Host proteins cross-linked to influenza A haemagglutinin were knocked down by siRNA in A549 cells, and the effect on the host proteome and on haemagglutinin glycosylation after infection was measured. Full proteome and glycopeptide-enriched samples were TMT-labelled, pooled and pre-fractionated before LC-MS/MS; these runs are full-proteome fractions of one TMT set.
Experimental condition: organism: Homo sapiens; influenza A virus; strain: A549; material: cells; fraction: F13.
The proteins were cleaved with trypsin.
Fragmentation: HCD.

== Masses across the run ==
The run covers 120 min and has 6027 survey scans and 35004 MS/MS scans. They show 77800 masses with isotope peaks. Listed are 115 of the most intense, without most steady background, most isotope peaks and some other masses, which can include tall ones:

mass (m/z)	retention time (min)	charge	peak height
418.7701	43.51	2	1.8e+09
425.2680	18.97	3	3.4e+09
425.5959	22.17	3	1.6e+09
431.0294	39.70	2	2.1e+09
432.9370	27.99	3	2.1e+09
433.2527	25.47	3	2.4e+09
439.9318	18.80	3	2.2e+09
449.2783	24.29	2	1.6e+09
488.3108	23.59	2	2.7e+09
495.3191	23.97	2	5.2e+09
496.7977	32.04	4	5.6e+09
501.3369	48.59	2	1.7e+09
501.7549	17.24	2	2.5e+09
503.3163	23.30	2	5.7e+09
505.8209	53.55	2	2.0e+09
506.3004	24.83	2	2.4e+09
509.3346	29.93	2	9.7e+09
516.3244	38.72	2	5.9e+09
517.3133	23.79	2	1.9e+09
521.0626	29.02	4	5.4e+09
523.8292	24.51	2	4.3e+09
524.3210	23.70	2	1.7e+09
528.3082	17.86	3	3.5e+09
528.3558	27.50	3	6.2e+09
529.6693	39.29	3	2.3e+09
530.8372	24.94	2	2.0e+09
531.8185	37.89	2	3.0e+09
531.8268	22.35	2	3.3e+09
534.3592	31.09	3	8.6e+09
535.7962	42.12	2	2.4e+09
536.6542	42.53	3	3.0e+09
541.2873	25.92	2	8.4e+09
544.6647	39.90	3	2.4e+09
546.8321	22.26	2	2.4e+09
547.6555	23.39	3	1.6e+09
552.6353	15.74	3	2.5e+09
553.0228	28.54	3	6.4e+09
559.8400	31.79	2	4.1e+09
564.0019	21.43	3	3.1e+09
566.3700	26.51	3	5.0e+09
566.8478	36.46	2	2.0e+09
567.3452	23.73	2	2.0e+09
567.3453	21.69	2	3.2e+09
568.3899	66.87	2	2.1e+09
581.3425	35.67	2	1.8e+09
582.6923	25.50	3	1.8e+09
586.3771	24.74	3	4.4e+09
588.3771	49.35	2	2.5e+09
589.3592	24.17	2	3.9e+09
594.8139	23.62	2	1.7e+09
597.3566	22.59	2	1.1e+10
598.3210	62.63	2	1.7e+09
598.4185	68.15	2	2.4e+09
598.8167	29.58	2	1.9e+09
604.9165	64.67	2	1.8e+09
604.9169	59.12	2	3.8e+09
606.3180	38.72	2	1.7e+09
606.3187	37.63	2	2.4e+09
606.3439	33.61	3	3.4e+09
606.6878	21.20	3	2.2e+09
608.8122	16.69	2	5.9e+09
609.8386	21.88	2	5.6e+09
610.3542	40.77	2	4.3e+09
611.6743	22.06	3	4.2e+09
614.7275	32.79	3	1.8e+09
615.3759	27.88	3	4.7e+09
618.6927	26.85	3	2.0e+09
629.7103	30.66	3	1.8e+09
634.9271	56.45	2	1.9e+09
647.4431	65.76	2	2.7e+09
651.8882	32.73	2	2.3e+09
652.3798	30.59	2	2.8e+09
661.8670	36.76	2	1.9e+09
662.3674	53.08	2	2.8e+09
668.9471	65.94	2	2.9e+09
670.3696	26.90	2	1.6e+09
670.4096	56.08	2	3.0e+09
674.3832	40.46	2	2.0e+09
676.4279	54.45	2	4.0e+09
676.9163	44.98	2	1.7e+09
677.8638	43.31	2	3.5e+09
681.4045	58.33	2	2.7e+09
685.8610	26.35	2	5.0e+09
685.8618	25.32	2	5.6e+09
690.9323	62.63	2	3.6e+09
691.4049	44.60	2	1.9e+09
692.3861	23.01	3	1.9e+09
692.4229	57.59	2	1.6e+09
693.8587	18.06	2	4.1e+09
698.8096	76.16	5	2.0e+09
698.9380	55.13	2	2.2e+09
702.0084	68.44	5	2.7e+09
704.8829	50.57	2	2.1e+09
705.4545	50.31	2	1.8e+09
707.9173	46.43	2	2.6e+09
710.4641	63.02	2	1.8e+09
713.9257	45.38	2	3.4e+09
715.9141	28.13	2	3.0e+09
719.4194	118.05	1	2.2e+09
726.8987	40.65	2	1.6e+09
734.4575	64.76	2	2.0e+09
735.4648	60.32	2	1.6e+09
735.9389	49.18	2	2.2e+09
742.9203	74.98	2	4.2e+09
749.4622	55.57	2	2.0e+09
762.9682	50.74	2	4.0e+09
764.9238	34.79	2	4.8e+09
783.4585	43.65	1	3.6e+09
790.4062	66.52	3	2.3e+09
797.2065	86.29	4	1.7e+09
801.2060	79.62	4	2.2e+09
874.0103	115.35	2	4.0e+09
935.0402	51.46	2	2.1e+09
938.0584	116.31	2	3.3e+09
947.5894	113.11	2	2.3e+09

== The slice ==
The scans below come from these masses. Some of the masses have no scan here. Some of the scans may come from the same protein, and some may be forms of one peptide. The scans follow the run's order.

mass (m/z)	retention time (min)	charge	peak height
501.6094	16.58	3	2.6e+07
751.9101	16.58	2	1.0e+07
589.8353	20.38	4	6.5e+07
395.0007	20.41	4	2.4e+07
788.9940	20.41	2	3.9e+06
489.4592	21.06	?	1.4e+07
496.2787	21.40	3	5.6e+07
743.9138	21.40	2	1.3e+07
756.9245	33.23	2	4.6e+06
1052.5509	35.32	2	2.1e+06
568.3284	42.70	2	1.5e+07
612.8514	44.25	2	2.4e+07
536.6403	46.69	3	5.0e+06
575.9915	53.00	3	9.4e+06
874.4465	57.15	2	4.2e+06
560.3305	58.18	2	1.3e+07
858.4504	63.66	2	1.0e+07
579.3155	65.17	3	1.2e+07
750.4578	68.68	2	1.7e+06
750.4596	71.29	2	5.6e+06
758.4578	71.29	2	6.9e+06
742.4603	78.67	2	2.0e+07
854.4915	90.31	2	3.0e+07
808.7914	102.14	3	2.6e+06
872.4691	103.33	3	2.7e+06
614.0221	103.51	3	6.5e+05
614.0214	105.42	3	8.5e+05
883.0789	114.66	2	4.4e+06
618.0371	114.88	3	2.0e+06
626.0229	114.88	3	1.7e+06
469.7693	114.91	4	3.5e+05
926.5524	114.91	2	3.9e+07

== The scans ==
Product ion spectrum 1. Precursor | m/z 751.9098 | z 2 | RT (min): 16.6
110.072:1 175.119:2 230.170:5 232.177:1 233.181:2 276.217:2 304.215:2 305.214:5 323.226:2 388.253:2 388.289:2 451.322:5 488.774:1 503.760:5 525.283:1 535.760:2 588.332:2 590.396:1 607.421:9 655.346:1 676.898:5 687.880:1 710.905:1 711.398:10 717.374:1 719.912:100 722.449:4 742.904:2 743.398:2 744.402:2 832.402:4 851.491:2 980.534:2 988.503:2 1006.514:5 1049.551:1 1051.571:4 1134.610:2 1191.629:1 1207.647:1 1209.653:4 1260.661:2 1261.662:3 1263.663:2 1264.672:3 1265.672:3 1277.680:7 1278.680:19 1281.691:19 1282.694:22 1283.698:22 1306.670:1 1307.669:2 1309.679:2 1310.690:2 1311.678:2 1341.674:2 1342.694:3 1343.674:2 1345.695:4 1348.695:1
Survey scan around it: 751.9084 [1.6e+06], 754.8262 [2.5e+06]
Sequences that fit:
#1 (tmtpro)-M(ox)AEEDRK(tmtpro): 90%
Fragment matches:
- y1, 451.322
- y2, 607.421
- y3, 722.449
- y4, 851.491
- y5, 980.534
- y6, 1051.571
- y2-NH3, 590.396
- b3-CH4SO, 588.332
- b4-CH4SO, 717.374
- b5-CH4SO, 832.402
- b6-CH4SO, 988.503
- parent-CH4SO(2+), 719.912
- parent-H2O(2+), 742.904
- parent-NH3(2+), 743.398
- whole tag, 305.214

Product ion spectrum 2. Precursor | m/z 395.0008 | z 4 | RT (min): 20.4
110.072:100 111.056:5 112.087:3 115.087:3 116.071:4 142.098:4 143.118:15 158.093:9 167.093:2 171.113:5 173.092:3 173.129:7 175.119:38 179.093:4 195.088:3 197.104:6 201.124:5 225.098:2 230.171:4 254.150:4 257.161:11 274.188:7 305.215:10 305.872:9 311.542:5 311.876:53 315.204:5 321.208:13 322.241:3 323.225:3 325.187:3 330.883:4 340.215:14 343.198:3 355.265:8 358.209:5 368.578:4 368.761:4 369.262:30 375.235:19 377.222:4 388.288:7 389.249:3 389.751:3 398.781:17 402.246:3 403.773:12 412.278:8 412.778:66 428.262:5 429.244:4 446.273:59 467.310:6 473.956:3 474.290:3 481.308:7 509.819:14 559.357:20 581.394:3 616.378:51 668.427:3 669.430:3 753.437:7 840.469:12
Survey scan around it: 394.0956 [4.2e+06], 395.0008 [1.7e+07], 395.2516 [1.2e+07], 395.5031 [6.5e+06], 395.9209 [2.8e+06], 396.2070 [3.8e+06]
Sequences that fit:
#1 (tmtpro)-K(tmtpro)SHGLATVR: 99%
Fragment matches:
- y1, 175.119
- y2, 274.188
- y3, 375.235
- y4, 446.273
- y5, 559.357
- y6, 616.378
- y7, 753.437
- y7(2+), 377.222
- y8, 840.469
- b1(2+), 369.262
- b2(2+), 412.778
- b3(2+), 481.308
- b3(3+), 321.208
- b4(2+), 509.819
- b4(3+), 340.215
- y1-NH3, 158.093
- y2-NH3, 257.161
- y3-NH3, 358.209
- y4-H2O, 428.262
- y4-NH3, 429.244
- b2-H2O(2+), 403.773
- internal GL-CO, 143.118
- internal HG-CO, 167.093
- internal GL, 171.113
- internal AT, 173.092
- internal TV-CO, 173.129
- internal HG, 195.088
- internal SH-CO, 197.104
- internal TV, 201.124
- internal SH, 225.098
- internal GLAT, 343.198
- imm. H, 110.072
- imm. R-NH3, 112.087
- whole tag, 305.215

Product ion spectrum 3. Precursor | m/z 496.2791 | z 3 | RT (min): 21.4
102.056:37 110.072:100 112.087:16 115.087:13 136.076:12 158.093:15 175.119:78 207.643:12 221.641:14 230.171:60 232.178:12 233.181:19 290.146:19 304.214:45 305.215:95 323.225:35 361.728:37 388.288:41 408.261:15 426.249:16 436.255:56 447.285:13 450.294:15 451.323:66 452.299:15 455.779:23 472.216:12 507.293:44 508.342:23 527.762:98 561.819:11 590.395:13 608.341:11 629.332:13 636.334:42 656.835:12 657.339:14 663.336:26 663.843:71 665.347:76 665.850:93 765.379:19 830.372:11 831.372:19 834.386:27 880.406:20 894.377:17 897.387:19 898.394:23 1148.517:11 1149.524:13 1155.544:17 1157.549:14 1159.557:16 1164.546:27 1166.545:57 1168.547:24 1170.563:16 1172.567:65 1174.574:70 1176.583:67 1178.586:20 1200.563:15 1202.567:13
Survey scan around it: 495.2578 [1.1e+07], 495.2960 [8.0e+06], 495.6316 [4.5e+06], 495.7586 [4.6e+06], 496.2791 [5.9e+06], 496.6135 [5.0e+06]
Sequences that fit:
#1 (tmtpro)-MAEEDRK(tmtpro): 99%
Fragment matches:
- y1, 451.323
- y2(2+), 304.214
- y3(2+), 361.728
- y4(2+), 426.249
- b1, 436.255
- b2, 507.293
- b3, 636.334
- b4, 765.379
- b5, 880.406
- y2-NH3, 590.395
- a1, 408.261
- a3, 608.341
- imm. E, 102.056
- imm. R-NH3, 112.087
- whole tag, 305.215

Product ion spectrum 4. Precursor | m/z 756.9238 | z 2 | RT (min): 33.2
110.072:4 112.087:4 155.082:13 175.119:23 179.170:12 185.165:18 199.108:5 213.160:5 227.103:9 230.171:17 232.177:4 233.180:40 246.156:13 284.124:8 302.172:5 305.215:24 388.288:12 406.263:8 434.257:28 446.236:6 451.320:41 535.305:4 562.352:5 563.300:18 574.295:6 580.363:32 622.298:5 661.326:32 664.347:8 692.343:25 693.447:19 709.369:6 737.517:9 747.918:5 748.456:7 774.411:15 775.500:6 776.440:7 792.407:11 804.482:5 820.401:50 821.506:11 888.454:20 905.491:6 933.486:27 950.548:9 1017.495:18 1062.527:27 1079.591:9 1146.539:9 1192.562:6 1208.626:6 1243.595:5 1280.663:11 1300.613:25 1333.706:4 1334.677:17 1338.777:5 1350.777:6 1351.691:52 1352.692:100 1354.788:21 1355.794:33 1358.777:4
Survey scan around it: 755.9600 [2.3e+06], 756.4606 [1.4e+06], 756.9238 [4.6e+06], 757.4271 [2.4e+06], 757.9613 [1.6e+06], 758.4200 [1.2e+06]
Sequences that fit:
#1 (tmtpro)-EEEQIEK(tmtpro): 99%
Fragment matches:
- y1, 451.320
- y2, 580.363
- y3, 693.447
- y4, 821.506
- y5, 950.548
- y6, 1079.591
- b1, 434.257
- b2, 563.300
- b3, 692.343
- b4, 820.401
- b5, 933.486
- b6, 1062.527
- y2-H2O, 562.352
- y4-NH3, 804.482
- a1, 406.263
- a2, 535.305
- a3, 664.347
- a4, 792.407
- a5, 905.491
- parent-H2O(2+), 747.918
- whole tag, 305.215

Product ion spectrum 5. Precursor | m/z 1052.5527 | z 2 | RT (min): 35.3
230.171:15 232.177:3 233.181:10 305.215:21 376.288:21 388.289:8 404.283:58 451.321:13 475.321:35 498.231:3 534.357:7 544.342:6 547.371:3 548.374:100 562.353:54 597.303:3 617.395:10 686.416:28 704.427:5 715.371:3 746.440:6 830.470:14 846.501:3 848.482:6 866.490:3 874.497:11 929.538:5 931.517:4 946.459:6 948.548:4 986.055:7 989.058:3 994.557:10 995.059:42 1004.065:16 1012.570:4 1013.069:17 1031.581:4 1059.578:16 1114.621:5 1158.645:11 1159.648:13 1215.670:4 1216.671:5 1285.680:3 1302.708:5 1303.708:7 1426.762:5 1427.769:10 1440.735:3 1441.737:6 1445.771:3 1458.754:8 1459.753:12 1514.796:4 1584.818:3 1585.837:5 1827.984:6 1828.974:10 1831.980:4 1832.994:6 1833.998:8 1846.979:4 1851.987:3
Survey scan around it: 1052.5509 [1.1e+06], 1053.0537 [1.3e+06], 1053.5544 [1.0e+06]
Sequences that fit:
#1 (tmtpro)-VASPSQGQVGSSS(ph)PK(tmtpro): 99%
Fragment matches:
- y1, 451.321
- y2, 548.374
- y3, 715.371
- y6, 946.459
- b1, 404.283
- b2, 475.321
- b3, 562.353
- b5, 746.440
- b6, 874.497
- b7, 931.517
- b8, 1059.578
- b9, 1158.645
- b10, 1215.670
- b11, 1302.708
- y3-H3PO4, 617.395
- y4-H3PO4, 704.427
- y6-H3PO4, 848.482
- b3-H2O, 544.342
- b11-NH3, 1285.680
- b13-H3PO4, 1458.754
- a1, 376.288
- a3, 534.357
- a6, 846.501
- a8, 1031.581
- internal PSQGQ, 498.231
- internal PSQGQV, 597.303
- whole tag, 305.215
- b9 M+1, 1159.648
- b10 M+1, 1216.671
- b11 M+1, 1303.708
- b13-H3PO4 M+1, 1459.753

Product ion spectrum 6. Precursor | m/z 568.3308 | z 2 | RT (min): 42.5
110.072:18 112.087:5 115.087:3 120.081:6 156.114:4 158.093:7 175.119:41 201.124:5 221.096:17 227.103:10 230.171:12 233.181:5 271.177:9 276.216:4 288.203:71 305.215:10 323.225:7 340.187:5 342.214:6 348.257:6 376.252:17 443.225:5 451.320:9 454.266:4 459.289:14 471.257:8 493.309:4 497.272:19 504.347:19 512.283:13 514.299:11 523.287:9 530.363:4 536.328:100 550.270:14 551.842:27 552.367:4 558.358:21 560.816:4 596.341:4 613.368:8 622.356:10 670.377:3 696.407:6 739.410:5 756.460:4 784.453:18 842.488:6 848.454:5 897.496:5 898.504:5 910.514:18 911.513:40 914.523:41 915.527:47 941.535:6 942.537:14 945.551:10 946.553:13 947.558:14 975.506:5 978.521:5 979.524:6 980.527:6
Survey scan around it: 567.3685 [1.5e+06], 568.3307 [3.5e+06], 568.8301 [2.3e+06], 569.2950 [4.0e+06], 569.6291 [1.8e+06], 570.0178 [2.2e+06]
Sequences that fit:
#1 (tmtpro)-AM(ox)VPELR: 90%
Fragment matches:
- y1, 175.119
- y2, 288.203
- y4, 514.299
- y5, 613.368
- b1, 376.252
- b2, 523.287
- b3, 622.356
- b5, 848.454
- y1-NH3, 158.093
- y2-NH3, 271.177
- y4-NH3, 497.272
- y5-NH3, 596.341
- y6-CH4SO, 696.407
- b2-CH4SO, 459.289
- b3-CH4SO, 558.358
- b5-CH4SO, 784.453
- a1, 348.257
- parent-CH4SO(2+), 536.328
- internal PEL, 340.187
- imm. R-NH3, 112.087
- whole tag, 305.215

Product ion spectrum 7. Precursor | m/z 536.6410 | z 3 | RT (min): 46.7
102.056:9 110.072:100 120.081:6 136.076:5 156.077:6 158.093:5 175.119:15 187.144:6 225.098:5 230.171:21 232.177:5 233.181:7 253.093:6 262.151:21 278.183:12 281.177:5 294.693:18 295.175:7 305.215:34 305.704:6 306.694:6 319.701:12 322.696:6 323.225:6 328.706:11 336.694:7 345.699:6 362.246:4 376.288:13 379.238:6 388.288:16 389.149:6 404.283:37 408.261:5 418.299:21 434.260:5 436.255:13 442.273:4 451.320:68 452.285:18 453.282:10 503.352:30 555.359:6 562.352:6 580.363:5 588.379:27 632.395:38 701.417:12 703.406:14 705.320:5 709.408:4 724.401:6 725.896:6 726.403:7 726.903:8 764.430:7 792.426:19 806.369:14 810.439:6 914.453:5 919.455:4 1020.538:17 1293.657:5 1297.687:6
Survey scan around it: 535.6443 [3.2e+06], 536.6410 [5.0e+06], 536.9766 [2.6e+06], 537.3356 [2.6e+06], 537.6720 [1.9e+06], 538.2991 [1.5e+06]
Sequences that fit:
#1 (tmtpro)-VVEC(cam)IDHK(tmtpro): 99%
Fragment matches:
- y1, 451.320
- y2, 588.379
- y2(2+), 294.693
- y3, 703.406
- b1, 404.283
- b2, 503.352
- b3, 632.395
- b4, 792.426
- b6, 1020.538
- a1, 376.288
- a4, 764.430
- internal DH-CO, 225.098
- internal DH, 253.093
- internal VEC(cam), 389.149
- imm. E, 102.056
- imm. H, 110.072
- whole tag, 305.215

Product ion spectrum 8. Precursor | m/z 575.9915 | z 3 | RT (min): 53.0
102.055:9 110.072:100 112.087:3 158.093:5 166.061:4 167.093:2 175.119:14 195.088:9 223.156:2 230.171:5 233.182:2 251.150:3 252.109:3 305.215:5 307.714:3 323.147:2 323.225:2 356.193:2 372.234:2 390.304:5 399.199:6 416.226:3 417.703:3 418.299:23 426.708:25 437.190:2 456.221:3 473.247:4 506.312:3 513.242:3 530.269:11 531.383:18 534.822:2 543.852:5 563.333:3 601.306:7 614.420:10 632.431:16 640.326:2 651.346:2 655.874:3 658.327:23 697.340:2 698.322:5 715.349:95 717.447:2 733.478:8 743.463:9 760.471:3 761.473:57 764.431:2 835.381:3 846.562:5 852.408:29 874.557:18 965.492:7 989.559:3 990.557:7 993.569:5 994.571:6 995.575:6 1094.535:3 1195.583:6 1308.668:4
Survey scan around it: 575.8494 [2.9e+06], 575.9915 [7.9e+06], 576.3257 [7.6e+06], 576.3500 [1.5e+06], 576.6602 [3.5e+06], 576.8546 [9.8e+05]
Sequences that fit:
#1 (tmtpro)-LLTEIHGGAGGPSGR: 99%
Fragment matches:
- y1, 175.119
- y4, 416.226
- y5, 473.247
- y6, 530.269
- y7, 601.306
- y8, 658.327
- y9, 715.349
- y10, 852.408
- y10(2+), 426.708
- y11, 965.492
- y12, 1094.535
- y13, 1195.583
- y14, 1308.668
- b1, 418.299
- b2, 531.383
- b3, 632.431
- b4, 761.473
- b5, 874.557
- b6(2+), 506.312
- b7(2+), 534.822
- b8(2+), 563.333
- b11(2+), 655.874
- y1-NH3, 158.093
- y4-NH3, 399.199
- y5-NH3, 456.221
- y6-NH3, 513.242
- y9-H2O, 697.340
- y9-NH3, 698.322
- y10-NH3, 835.381
- y10-H2O(2+), 417.703
- b3-H2O, 614.420
- b4-H2O, 743.463
- a1, 390.304
- a4, 733.478
- a5, 846.562
- internal HG-CO, 167.093
- internal HG, 195.088
- internal IH-CO, 223.156
- internal IH, 251.150
- internal HGG, 252.109
- internal HGGA, 323.147
- imm. E, 102.055
- imm. H, 110.072
- imm. R-NH3, 112.087
- whole tag, 305.215

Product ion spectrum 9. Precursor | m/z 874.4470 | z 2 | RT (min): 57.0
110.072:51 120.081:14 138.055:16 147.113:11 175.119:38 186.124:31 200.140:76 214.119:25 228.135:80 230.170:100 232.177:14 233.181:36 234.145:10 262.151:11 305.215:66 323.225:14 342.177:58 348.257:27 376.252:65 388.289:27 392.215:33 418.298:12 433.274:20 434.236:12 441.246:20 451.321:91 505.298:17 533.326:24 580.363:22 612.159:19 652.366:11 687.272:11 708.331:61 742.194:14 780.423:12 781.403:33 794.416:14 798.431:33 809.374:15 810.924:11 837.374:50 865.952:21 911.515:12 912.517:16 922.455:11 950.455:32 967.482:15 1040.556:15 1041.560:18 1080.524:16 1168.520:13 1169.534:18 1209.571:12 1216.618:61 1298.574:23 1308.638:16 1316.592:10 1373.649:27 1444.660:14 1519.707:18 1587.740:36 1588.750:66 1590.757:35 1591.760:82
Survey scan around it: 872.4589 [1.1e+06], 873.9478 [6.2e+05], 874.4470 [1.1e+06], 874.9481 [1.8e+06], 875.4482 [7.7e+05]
Sequences that fit:
#1 (tmtpro)-AGC(cam)DEIW(diox)EK(tmtpro): 90%
Fragment matches:
- y1, 451.321
- y2, 580.363
- y3, 798.431
- y4, 911.515
- y5, 1040.556
- b1, 376.252
- b2, 433.274
- b4, 708.331
- b5, 837.374
- b6, 950.455
- b7, 1168.520
- y3-H2O, 780.423
- y3-NH3, 781.403
- a1, 348.257
- a5, 809.374
- whole tag, 305.215
- y5 M+1, 1041.560
- b7 M+1, 1169.534

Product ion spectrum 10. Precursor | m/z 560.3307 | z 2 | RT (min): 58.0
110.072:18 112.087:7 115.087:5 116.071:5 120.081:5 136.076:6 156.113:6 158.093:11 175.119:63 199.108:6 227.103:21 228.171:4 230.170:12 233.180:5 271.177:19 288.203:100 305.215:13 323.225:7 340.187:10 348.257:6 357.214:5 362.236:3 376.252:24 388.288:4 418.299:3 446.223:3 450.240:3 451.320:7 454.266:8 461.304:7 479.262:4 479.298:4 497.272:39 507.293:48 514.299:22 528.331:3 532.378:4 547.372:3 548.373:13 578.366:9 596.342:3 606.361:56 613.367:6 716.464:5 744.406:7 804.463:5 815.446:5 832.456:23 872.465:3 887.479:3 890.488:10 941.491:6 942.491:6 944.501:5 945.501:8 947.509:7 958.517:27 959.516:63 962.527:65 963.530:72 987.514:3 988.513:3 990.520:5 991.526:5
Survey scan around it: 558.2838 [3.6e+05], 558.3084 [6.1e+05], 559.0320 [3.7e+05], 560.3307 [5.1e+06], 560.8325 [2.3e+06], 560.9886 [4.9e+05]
Relative to scan 6, the neutral mass is about 16.00 Da lighter. Recurring here: that scan's b1, y1, y2, y4 and y5. Shifted by that mass: that scan's b2 to 507.293, b3 to 606.361, b5 to 832.456.
Sequences that fit:
#1 (tmtpro)-AMVPELR: 95%
Fragment matches:
- y1, 175.119
- y2, 288.203
- y4, 514.299
- y5, 613.367
- y6, 744.406
- b1, 376.252
- b2, 507.293
- b3, 606.361
- b5, 832.456
- y1-NH3, 158.093
- y2-NH3, 271.177
- y4-NH3, 497.272
- y5-NH3, 596.342
- a1, 348.257
- a2, 479.298
- a3, 578.366
- a5, 804.463
- internal PE-CO, 199.108
- internal PE, 227.103
- internal PEL, 340.187
- imm. R-NH3, 112.087
- whole tag, 305.215

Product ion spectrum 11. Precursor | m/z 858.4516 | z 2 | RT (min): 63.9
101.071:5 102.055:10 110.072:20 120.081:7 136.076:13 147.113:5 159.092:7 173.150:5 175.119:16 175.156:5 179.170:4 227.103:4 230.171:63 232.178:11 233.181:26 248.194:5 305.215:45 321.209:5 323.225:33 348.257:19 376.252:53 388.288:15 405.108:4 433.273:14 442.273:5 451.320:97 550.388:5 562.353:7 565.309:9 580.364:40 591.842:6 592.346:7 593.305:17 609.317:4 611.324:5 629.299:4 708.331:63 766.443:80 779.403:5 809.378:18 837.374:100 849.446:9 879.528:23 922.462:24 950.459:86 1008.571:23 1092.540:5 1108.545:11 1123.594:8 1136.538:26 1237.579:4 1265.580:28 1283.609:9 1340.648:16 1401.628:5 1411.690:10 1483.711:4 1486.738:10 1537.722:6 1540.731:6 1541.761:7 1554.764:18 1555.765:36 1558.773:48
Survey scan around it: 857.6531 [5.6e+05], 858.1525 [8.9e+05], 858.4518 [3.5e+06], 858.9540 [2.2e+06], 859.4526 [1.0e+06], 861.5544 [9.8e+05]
Relative to scan 9, this peptide measures about 31.99 Da lighter. Shared peaks include scan 9's b1, b2, b4, b5, b6, y1 and y2. Shifted by that mass: scan 9's b7 to 1136.538, y3 to 766.443, y4 to 879.528, y5 to 1008.571.
Sequences that fit:
#1 (tmtpro)-AGC(cam)DEIWEK(tmtpro): 99%
Fragment matches:
- y1, 451.320
- y2, 580.364
- y3, 766.443
- y4, 879.528
- y5, 1008.571
- y6, 1123.594
- y8, 1340.648
- b1, 376.252
- b2, 433.273
- b3, 593.305
- b4, 708.331
- b5, 837.374
- b6, 950.459
- b7, 1136.538
- b8, 1265.580
- y2-H2O, 562.353
- a1, 348.257
- a3, 565.309
- a5, 809.378
- a6, 922.462
- a7, 1108.545
- a8, 1237.579
- parent-H2O(2+), 849.446
- internal C(cam)DE, 405.108
- imm. E, 102.055
- imm. W, 159.092
- whole tag, 305.215

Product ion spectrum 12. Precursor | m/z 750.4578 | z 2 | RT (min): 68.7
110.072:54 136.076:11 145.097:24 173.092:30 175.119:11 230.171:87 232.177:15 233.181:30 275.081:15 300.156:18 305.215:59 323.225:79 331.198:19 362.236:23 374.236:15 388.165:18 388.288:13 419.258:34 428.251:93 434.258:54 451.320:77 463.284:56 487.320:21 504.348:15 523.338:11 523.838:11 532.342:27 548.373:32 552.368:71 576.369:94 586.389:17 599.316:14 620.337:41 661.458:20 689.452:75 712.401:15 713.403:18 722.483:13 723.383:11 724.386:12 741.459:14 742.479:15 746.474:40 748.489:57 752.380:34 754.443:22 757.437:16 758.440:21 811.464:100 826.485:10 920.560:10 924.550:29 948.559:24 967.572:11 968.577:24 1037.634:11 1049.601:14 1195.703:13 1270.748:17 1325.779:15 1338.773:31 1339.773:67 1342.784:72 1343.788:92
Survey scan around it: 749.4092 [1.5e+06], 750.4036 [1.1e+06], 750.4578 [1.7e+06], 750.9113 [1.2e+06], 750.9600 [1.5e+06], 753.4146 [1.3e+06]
Sequences that fit:
#1 (tmtpro)-GTLIGW(ox)TK(tmtpro): 90%
Fragment matches:
- y1, 451.320
- y2, 552.368
- y3, 754.443
- y4, 811.464
- y5, 924.550
- y6, 1037.634
- b1, 362.236
- b2, 463.284
- b3, 576.369
- b4, 689.452
- b5, 746.474
- b7, 1049.601
- a3, 548.373
- a4, 661.458
- parent-H2O(2+), 741.459
- whole tag, 305.215

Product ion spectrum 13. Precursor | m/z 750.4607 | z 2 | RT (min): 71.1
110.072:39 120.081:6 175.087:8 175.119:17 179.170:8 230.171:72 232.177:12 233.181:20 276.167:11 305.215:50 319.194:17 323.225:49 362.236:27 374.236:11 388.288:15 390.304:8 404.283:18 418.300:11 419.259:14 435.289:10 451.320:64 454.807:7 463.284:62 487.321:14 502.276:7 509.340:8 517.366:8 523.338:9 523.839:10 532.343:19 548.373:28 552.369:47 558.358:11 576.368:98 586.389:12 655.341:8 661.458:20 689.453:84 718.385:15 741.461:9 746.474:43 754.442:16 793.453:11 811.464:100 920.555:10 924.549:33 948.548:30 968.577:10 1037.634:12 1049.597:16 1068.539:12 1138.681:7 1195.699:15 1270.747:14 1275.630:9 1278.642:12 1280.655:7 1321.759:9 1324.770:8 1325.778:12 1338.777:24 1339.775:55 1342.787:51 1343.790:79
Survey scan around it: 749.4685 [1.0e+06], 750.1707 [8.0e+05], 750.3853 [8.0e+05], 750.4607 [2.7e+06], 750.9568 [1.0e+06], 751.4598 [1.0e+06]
The same precursor as scan 12, but 2 min later. Shared peaks include scan 12's b5, b7, y1, y2, y3, y4, y5 and y6.
Sequences that fit:
#1 (tmtpro)-GTLIGW(ox)TK(tmtpro): 90%
Fragment matches:
- y1, 451.320
- y2, 552.369
- y3, 754.442
- y4, 811.464
- y5, 924.549
- y6, 1037.634
- y7, 1138.681
- b1, 362.236
- b2, 463.284
- b3, 576.368
- b4, 689.453
- b5, 746.474
- b6, 948.548
- b7, 1049.597
- y4-H2O, 793.453
- b3-H2O, 558.358
- a2, 435.289
- a3, 548.373
- a4, 661.458
- a6, 920.555
- parent-H2O(2+), 741.461
- whole tag, 305.215

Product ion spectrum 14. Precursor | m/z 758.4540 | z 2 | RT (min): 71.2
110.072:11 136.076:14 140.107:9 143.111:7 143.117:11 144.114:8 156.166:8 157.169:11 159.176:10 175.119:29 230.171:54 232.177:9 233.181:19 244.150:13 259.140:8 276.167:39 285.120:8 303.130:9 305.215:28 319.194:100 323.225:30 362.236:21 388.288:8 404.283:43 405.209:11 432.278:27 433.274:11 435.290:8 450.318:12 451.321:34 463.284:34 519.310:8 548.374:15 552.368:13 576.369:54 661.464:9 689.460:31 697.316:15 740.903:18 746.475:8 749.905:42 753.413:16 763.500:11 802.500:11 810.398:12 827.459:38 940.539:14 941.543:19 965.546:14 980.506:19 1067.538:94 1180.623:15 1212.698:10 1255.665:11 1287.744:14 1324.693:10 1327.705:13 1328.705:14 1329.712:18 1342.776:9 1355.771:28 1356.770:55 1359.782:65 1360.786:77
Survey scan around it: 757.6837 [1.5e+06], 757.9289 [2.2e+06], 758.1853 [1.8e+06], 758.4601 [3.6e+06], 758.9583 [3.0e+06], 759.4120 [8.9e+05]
Against scan 13, this peptide measures about 15.99 Da heavier. Shared peaks include scan 13's b1, b2, b3, b5, y1 and y2. Moved by the same mass: scan 13's y4 to 827.459, y5 to 940.539.
Sequences that fit:
#1 (tmtpro)-GTLIGW(diox)TK(tmtpro): 90%
Fragment matches:
- y1, 451.321
- y2, 552.368
- y4, 827.459
- y5, 940.539
- b1, 362.236
- b2, 463.284
- b3, 576.369
- b5, 746.475
- y3-NH3, 753.413
- a2, 435.290
- a3, 548.374
- whole tag, 305.215

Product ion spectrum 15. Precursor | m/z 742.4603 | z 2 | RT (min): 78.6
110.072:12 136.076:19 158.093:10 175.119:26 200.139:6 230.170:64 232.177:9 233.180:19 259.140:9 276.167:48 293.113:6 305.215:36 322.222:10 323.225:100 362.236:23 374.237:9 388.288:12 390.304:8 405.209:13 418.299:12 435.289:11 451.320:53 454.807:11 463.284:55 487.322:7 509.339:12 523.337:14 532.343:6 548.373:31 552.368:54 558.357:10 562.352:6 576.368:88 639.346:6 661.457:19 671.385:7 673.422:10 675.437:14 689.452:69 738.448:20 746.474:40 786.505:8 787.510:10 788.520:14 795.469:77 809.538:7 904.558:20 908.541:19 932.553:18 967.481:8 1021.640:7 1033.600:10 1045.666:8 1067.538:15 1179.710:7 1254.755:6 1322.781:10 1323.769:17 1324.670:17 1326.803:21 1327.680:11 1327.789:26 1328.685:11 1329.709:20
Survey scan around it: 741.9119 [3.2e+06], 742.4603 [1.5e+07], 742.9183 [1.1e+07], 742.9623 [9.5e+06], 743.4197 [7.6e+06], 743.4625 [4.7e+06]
Against scan 12, the neutral mass is about 16.00 Da lighter. Recurring here: scan 12's b1, b2, b3, b4, b5, y1 and y2. Moved by the same mass: that scan's b7 to 1033.600, y3 to 738.448, y4 to 795.469, y6 to 1021.640.
Sequences that fit:
#1 (tmtpro)-GTLIGWTK(tmtpro): 99%
Fragment matches:
- y1, 451.320
- y2, 552.368
- y3, 738.448
- y4, 795.469
- y6, 1021.640
- b1, 362.236
- b2, 463.284
- b3, 576.368
- b4, 689.452
- b5, 746.474
- b6, 932.553
- b7, 1033.600
- b3-H2O, 558.357
- a2, 435.289
- a3, 548.373
- a4, 661.457
- a6, 904.558
- whole tag, 305.215
Apparently also in the isolation window: (tmtpro)-ISGLIYEETR, 2+, precursor 742.92. Ions: y1 175.119, y2 276.167, y3 405.209, b3 562.352, b4 675.437, b5 788.520, y9 1067.538

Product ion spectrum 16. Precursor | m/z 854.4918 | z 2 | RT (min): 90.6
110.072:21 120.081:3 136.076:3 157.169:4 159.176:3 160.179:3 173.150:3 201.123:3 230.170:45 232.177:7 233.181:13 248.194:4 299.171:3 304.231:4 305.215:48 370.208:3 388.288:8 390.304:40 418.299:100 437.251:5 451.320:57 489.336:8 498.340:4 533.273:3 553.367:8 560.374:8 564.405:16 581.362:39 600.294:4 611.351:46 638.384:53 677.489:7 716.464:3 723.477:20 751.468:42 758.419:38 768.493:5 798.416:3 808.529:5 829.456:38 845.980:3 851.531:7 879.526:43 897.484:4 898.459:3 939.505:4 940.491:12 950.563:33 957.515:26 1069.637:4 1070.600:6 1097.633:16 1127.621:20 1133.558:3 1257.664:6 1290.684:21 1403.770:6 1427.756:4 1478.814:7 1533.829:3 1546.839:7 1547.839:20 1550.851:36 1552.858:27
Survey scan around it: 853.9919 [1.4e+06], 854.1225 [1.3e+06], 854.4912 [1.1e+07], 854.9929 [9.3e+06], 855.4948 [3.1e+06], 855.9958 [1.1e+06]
Sequences that fit:
#1 (tmtpro)-LYGIQAFC(cam)K(tmtpro): 99%
Fragment matches:
- y1, 451.320
- y2, 611.351
- y3, 758.419
- y4, 829.456
- y5, 957.515
- y6, 1070.600
- y7, 1127.621
- y8, 1290.684
- b1, 418.299
- b2, 581.362
- b3, 638.384
- b4, 751.468
- b5, 879.526
- b6, 950.563
- b7, 1097.633
- b8, 1257.664
- y5-NH3, 940.491
- a1, 390.304
- a2, 553.367
- a4, 723.477
- a5, 851.531
- a7, 1069.637
- parent-NH3(2+), 845.980
- internal GIQ, 299.171
- internal GIQA, 370.208
- imm. F, 120.081
- imm. Y, 136.076
- whole tag, 305.215

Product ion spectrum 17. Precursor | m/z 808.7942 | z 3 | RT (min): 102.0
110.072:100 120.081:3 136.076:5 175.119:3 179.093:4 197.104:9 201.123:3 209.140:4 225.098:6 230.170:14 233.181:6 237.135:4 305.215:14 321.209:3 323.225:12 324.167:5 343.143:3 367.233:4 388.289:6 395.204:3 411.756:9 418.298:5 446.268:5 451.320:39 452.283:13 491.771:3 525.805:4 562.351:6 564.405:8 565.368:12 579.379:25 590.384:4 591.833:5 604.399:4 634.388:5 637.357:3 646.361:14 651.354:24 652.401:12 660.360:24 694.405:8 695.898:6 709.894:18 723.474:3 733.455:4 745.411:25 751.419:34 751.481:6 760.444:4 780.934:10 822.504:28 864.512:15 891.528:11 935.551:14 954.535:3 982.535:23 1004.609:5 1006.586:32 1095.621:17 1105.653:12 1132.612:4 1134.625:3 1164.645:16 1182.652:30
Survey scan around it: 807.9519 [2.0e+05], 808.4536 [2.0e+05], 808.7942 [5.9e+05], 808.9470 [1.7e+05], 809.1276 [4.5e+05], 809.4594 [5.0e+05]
Sequences that fit:
#1 (tmtpro)-FISVAC(cam)ISHVAAIGDQK(tmtpro): 99%
Fragment matches:
- y1, 451.320
- y2, 579.379
- y3, 694.405
- y5, 864.512
- y6, 935.551
- y7, 1006.586
- y8, 1105.653
- b1, 452.283
- b2, 565.368
- b3, 652.401
- b5, 822.504
- b6, 982.535
- b7, 1095.621
- b8, 1182.652
- b9(2+), 660.360
- b10(2+), 709.894
- b11(2+), 745.411
- b12(2+), 780.934
- y2-NH3, 562.351
- b3-H2O, 634.388
- b4-H2O, 733.455
- b8-H2O, 1164.645
- b9-H2O(2+), 651.354
- a6, 954.535
- internal SH-CO, 197.104
- internal IS, 201.123
- internal HV-CO, 209.140
- internal SH, 225.098
- internal HV, 237.135
- internal SHV, 324.167
- internal SHVA, 395.204
- imm. H, 110.072
- imm. F, 120.081
- whole tag, 305.215

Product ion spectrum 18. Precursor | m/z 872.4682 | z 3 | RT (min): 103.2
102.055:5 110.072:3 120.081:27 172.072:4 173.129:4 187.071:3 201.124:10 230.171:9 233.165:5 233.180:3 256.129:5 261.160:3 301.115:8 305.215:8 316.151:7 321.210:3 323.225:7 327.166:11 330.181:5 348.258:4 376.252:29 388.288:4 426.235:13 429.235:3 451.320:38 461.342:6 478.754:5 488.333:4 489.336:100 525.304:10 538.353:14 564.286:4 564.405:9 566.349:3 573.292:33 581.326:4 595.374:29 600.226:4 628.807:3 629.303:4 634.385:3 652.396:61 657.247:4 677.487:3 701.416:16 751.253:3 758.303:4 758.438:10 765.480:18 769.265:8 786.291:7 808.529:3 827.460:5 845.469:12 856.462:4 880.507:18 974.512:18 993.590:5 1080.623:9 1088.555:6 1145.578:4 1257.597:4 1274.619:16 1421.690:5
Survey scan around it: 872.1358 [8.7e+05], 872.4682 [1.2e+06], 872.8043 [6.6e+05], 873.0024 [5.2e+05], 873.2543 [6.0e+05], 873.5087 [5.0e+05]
Sequences that fit:
#1 (tmtpro)-AIPDGSENGEFLSLDLGGSK(tmtpro) at M+1: 99%
Fragment matches:
- y1, 451.320
- y2, 538.353
- y3, 595.374
- y4, 652.396
- y5, 765.480
- y6, 880.507
- y7, 993.590
- y8, 1080.623
- b1, 376.252
- b2, 489.336
- b4, 701.416
- b5, 758.438
- b6, 845.469
- b7, 974.512
- b8, 1088.555
- b9, 1145.578
- b10, 1274.619
- b11, 1421.690
- y4-H2O, 634.385
- b6-H2O, 827.460
- b10-NH3, 1257.597
- a1, 348.258
- a2, 461.342
- internal NG, 172.072
- internal LS-CO, 173.129
- internal GE, 187.071
- internal LS, 201.124
- internal FL-CO, 233.165
- internal FL, 261.160
- internal ENG, 301.115
- internal SLD, 316.151
- internal LSLD, 429.235
- internal PDGSEN, 600.226
- imm. E, 102.055
- imm. F, 120.081
- whole tag, 305.215

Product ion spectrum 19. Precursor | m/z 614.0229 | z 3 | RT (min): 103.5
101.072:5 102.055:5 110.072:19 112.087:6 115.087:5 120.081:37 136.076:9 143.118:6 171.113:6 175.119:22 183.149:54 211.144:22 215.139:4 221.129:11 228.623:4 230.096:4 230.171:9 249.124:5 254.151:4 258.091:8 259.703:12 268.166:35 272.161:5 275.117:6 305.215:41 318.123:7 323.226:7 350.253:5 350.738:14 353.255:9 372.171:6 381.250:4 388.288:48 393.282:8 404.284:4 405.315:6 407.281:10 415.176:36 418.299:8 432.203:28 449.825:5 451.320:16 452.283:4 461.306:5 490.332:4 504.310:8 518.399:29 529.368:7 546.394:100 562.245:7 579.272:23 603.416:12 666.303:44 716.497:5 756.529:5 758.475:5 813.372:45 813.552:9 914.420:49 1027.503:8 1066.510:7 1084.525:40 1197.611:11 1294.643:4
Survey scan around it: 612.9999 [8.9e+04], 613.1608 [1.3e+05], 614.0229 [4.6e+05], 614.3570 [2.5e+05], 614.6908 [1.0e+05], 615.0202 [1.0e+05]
Sequences that fit:
#1 (tmtpro)-KLPLGLTFSFPC(cam)R: 75%
#2 K(tmtpro)LPLGLTFSFPC(cam)R: 25%
Same sequence; the site is what is uncertain.
Fragment matches, assuming the first:
- y1, 175.119
- y3, 432.203
- y4, 579.272
- y5, 666.303
- y6, 813.372
- y7, 914.420
- y8, 1027.503
- y9, 1084.525
- y10, 1197.611
- b2, 546.394
- b4, 756.529
- b5, 813.552
- b5(2+), 407.281
- y2-NH3, 318.123
- y3-NH3, 415.176
- y4-NH3, 562.245
- y9-H2O, 1066.510
- b2-NH3, 529.368
- a1, 405.315
- a2, 518.399
- internal LG-CO, 143.118
- internal LG, 171.113
- internal LP-CO, 183.149
- internal LP, 211.144
- internal LT, 215.139
- internal TF-CO, 221.129
- internal PC(cam)-CO, 230.096
- internal TF, 249.124
- internal GLT-H2O, 254.151
- internal PC(cam), 258.091
- internal PLG, 268.166
- internal GLT, 272.161
- internal LPLG, 381.250
- imm. R-NH3, 112.087
- imm. F, 120.081
- whole tag, 305.215

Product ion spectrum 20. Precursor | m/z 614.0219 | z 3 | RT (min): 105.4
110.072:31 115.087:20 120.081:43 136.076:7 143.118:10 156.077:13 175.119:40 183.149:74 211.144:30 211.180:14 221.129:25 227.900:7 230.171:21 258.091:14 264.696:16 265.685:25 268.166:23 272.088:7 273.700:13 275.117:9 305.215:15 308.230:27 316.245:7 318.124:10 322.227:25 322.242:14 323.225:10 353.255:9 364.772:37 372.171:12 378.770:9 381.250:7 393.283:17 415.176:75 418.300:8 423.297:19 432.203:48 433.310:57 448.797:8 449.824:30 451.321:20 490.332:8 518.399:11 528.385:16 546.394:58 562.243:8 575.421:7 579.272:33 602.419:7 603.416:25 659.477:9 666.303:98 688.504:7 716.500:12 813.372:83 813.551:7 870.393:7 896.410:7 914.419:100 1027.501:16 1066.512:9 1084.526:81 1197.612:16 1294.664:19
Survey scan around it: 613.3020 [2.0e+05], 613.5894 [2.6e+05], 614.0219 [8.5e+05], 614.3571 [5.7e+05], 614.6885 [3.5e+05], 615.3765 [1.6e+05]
Sequences that fit:
#1 (tmtpro)-KLPLGLTFSFPC(cam)R: 99%
Fragment matches:
- y1, 175.119
- y3, 432.203
- y4, 579.272
- y5, 666.303
- y6, 813.372
- y7, 914.419
- y8, 1027.501
- y9, 1084.526
- y10, 1197.612
- y11, 1294.664
- b1, 433.310
- b2, 546.394
- b2(2+), 273.700
- b3(2+), 322.227
- b4(2+), 378.770
- b5, 813.551
- y2-NH3, 318.124
- y3-NH3, 415.176
- y4-NH3, 562.243
- y7-H2O, 896.410
- y9-H2O, 1066.512
- b2-H2O, 528.385
- b2-H2O(2+), 264.696
- a2, 518.399
- internal LP-CO, 183.149
- internal LP, 211.144
- internal PC(cam), 258.091
- internal PLG, 268.166
- internal LPLG, 381.250
- imm. F, 120.081
- whole tag, 305.215

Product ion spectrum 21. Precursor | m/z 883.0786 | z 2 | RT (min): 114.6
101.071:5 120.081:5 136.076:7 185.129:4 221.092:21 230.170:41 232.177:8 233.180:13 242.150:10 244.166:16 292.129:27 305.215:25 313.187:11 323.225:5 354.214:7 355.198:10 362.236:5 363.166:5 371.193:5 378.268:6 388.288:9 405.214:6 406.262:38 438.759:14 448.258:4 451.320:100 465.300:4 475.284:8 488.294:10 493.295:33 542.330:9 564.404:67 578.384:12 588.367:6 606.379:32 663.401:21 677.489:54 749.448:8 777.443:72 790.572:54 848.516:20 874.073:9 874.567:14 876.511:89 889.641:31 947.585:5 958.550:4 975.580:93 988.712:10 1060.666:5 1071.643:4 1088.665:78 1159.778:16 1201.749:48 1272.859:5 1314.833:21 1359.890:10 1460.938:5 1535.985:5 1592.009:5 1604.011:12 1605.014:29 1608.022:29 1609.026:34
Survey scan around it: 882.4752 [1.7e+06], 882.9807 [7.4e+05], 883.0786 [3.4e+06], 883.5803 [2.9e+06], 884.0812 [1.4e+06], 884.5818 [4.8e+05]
Sequences that fit:
#1 (tmtpro)-TSLGNVVLLLK(tmtpro): 99%
Fragment matches:
- y1, 451.320
- y2, 564.404
- y3, 677.489
- y4, 790.572
- y5, 889.641
- y6, 988.712
- y8, 1159.778
- y9, 1272.859
- y10, 1359.890
- b1, 406.262
- b2, 493.295
- b3, 606.379
- b4, 663.401
- b5, 777.443
- b6, 876.511
- b7, 975.580
- b8, 1088.665
- b9, 1201.749
- b10, 1314.833
- b2-H2O, 475.284
- b3-H2O, 588.367
- b7-NH3, 958.550
- b8-NH3, 1071.643
- a1, 378.268
- a2, 465.300
- a3, 578.384
- a5, 749.448
- a6, 848.516
- a7, 947.585
- a8, 1060.666
- parent-H2O(2+), 874.073
- parent-NH3(2+), 874.567
- internal NVV, 313.187
- whole tag, 305.215

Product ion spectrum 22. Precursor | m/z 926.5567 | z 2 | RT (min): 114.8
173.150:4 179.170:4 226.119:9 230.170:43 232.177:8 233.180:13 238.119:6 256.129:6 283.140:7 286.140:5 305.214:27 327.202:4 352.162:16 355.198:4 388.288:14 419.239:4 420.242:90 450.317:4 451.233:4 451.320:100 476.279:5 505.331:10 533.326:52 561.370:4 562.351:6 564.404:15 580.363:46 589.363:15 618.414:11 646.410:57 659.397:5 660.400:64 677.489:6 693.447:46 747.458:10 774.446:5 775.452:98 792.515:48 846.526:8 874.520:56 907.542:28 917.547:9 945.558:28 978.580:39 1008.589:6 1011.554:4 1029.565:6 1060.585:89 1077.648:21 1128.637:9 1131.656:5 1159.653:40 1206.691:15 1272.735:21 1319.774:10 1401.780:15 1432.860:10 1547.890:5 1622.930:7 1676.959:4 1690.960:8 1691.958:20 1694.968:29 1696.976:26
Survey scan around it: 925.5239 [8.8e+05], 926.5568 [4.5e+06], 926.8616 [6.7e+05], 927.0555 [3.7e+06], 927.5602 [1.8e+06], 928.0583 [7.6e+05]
Sequences that fit:
#1 (tmtpro)-DLLEVADVLEK(tmtpro): 90%
Fragment matches:
- y1, 451.320
- y2, 580.363
- y3, 693.447
- y4, 792.515
- y5, 907.542
- y6, 978.580
- y7, 1077.648
- y8, 1206.691
- y9, 1319.774
- y10, 1432.860
- b1, 420.242
- b2, 533.326
- b3, 646.410
- b4, 775.452
- b5, 874.520
- b6, 945.558
- b7, 1060.585
- b8, 1159.653
- b9, 1272.735
- b10, 1401.780
- y2-H2O, 562.351
- a2, 505.331
- a3, 618.414
- a4, 747.458
- a5, 846.526
- a8, 1131.656
- parent-H2O(2+), 917.547
- internal VAD, 286.140
- whole tag, 305.214

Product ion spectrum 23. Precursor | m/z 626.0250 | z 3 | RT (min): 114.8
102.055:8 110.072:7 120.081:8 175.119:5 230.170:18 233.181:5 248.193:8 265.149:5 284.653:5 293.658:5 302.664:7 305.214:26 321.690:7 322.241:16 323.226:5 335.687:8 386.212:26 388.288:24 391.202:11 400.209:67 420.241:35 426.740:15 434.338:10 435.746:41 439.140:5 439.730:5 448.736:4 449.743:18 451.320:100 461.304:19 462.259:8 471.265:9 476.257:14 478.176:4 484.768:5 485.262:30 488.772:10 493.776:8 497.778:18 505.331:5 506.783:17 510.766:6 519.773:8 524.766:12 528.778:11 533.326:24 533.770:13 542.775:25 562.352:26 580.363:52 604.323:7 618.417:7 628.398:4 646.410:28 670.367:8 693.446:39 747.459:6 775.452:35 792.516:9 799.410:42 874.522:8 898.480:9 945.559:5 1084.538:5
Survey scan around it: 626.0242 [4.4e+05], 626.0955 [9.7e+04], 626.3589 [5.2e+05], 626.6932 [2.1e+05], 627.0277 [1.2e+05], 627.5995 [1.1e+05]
Against scan 22, this peptide measures about 23.95 Da heavier. Shared peaks include that scan's b1, b2, b3, y1, y2, y3 and y4. Shifted by that mass: scan 22's b4 to 799.410, b5 to 898.480, b7 to 1084.538.
Sequences that fit:
#1 (tmtpro)-DLLEVADVLEK(tmtpro) with an aluminium ion in place of three protons (+23.958 Da); the site is not settled: 90%
Fragment matches:
- y1, 451.320
- y2, 580.363
- y3, 693.446
- y4, 792.516
- b1, 420.241
- b2, 533.326
- b3, 646.410
- b4, 799.410
- b5, 898.480
- b7, 1084.538
- y2-H2O, 562.352
- b3-H2O, 628.398
- a2, 505.331
- a3, 618.417
- internal E(al)VAD, 439.140
- imm. E, 102.055
- whole tag, 305.214

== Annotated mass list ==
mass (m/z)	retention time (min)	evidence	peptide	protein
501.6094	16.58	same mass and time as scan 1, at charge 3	(tmtpro)-M(ox)AEEDRK(tmtpro)	DHX16
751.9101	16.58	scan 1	(tmtpro)-M(ox)AEEDRK(tmtpro)	DHX16
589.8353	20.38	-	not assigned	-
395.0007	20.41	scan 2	(tmtpro)-K(tmtpro)SHGLATVR	HKDC1
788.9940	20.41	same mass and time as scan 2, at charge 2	(tmtpro)-K(tmtpro)SHGLATVR	HKDC1
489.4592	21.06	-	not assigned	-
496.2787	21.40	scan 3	(tmtpro)-MAEEDRK(tmtpro)	DHX16
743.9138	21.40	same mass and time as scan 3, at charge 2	(tmtpro)-MAEEDRK(tmtpro)	DHX16
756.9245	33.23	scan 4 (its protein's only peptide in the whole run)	(tmtpro)-EEEQIEK(tmtpro)	MAP2 (rests on one peptide)
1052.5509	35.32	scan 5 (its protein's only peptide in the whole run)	(tmtpro)-VASPSQGQVGSSS(ph)PK(tmtpro)	PKP4 (rests on one peptide)
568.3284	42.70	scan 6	(tmtpro)-AM(ox)VPELR	DHX16
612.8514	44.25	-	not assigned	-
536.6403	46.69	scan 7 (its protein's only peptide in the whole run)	(tmtpro)-VVEC(cam)IDHK(tmtpro)	CLK1 (rests on one peptide)
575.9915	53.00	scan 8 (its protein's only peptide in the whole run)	(tmtpro)-LLTEIHGGAGGPSGR	UBE2S (rests on one peptide)
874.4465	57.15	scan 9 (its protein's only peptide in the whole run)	(tmtpro)-AGC(cam)DEIW(diox)EK(tmtpro)	PPP4R3A (or a close relative) (rests on one peptide)
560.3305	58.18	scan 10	(tmtpro)-AMVPELR	DHX16
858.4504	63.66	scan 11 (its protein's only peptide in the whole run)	(tmtpro)-AGC(cam)DEIWEK(tmtpro)	PPP4R3A (or a close relative) (rests on one peptide)
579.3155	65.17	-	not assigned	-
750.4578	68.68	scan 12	(tmtpro)-GTLIGW(ox)TK(tmtpro)	HKDC1
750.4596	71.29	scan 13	(tmtpro)-GTLIGW(ox)TK(tmtpro)	HKDC1
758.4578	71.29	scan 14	(tmtpro)-GTLIGW(diox)TK(tmtpro)	HKDC1
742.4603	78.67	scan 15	(tmtpro)-GTLIGWTK(tmtpro)	HKDC1
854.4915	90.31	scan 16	(tmtpro)-LYGIQAFC(cam)K(tmtpro)	GRPEL1
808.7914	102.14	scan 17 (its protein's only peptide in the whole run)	(tmtpro)-FISVAC(cam)ISHVAAIGDQK(tmtpro)	ARAP1 (rests on one peptide)
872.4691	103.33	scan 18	(tmtpro)-AIPDGSENGEFLSLDLGGSK(tmtpro) at M+1	HKDC1
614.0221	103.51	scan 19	(tmtpro)-KLPLGLTFSFPC(cam)R (site uncertain)	HKDC1
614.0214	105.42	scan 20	(tmtpro)-KLPLGLTFSFPC(cam)R	HKDC1
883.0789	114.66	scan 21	(tmtpro)-TSLGNVVLLLK(tmtpro)	DHX16
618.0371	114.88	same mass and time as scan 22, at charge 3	(tmtpro)-DLLEVADVLEK(tmtpro)	GRPEL1
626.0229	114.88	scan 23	(tmtpro)-DLLEVADVLEK(tmtpro) with an aluminium ion in place of three protons (+23.958 Da) (unlocalised)	GRPEL1
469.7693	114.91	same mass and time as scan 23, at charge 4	(tmtpro)-DLLEVADVLEK(tmtpro) with an aluminium ion in place of three protons (+23.958 Da); the site is not settled	GRPEL1
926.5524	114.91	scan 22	(tmtpro)-DLLEVADVLEK(tmtpro)	GRPEL1

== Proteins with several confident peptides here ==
- Scans 1, 3, 6, 10 and 21: 3 peptides of Pre-mRNA-splicing factor ATP-dependent RNA helicase DHX16 (DHX16, O60231). These scans cover residues 214-227 and 758-768 of its 1041 residues.
- Scans 2, 12, 13, 14, 15, 18, 19 and 20: 4 peptides of Hexokinase HKDC1 (HKDC1, Q2TB90). These scans cover residues 70-89, 147-159, 502-510 and 613-620 of its 917 residues.
- Scans 16, 22 and 23: 2 peptides of GrpE protein homolog 1, mitochondrial (GRPEL1, Q9HAV7). These scans cover residues 101-120 of its 217 residues.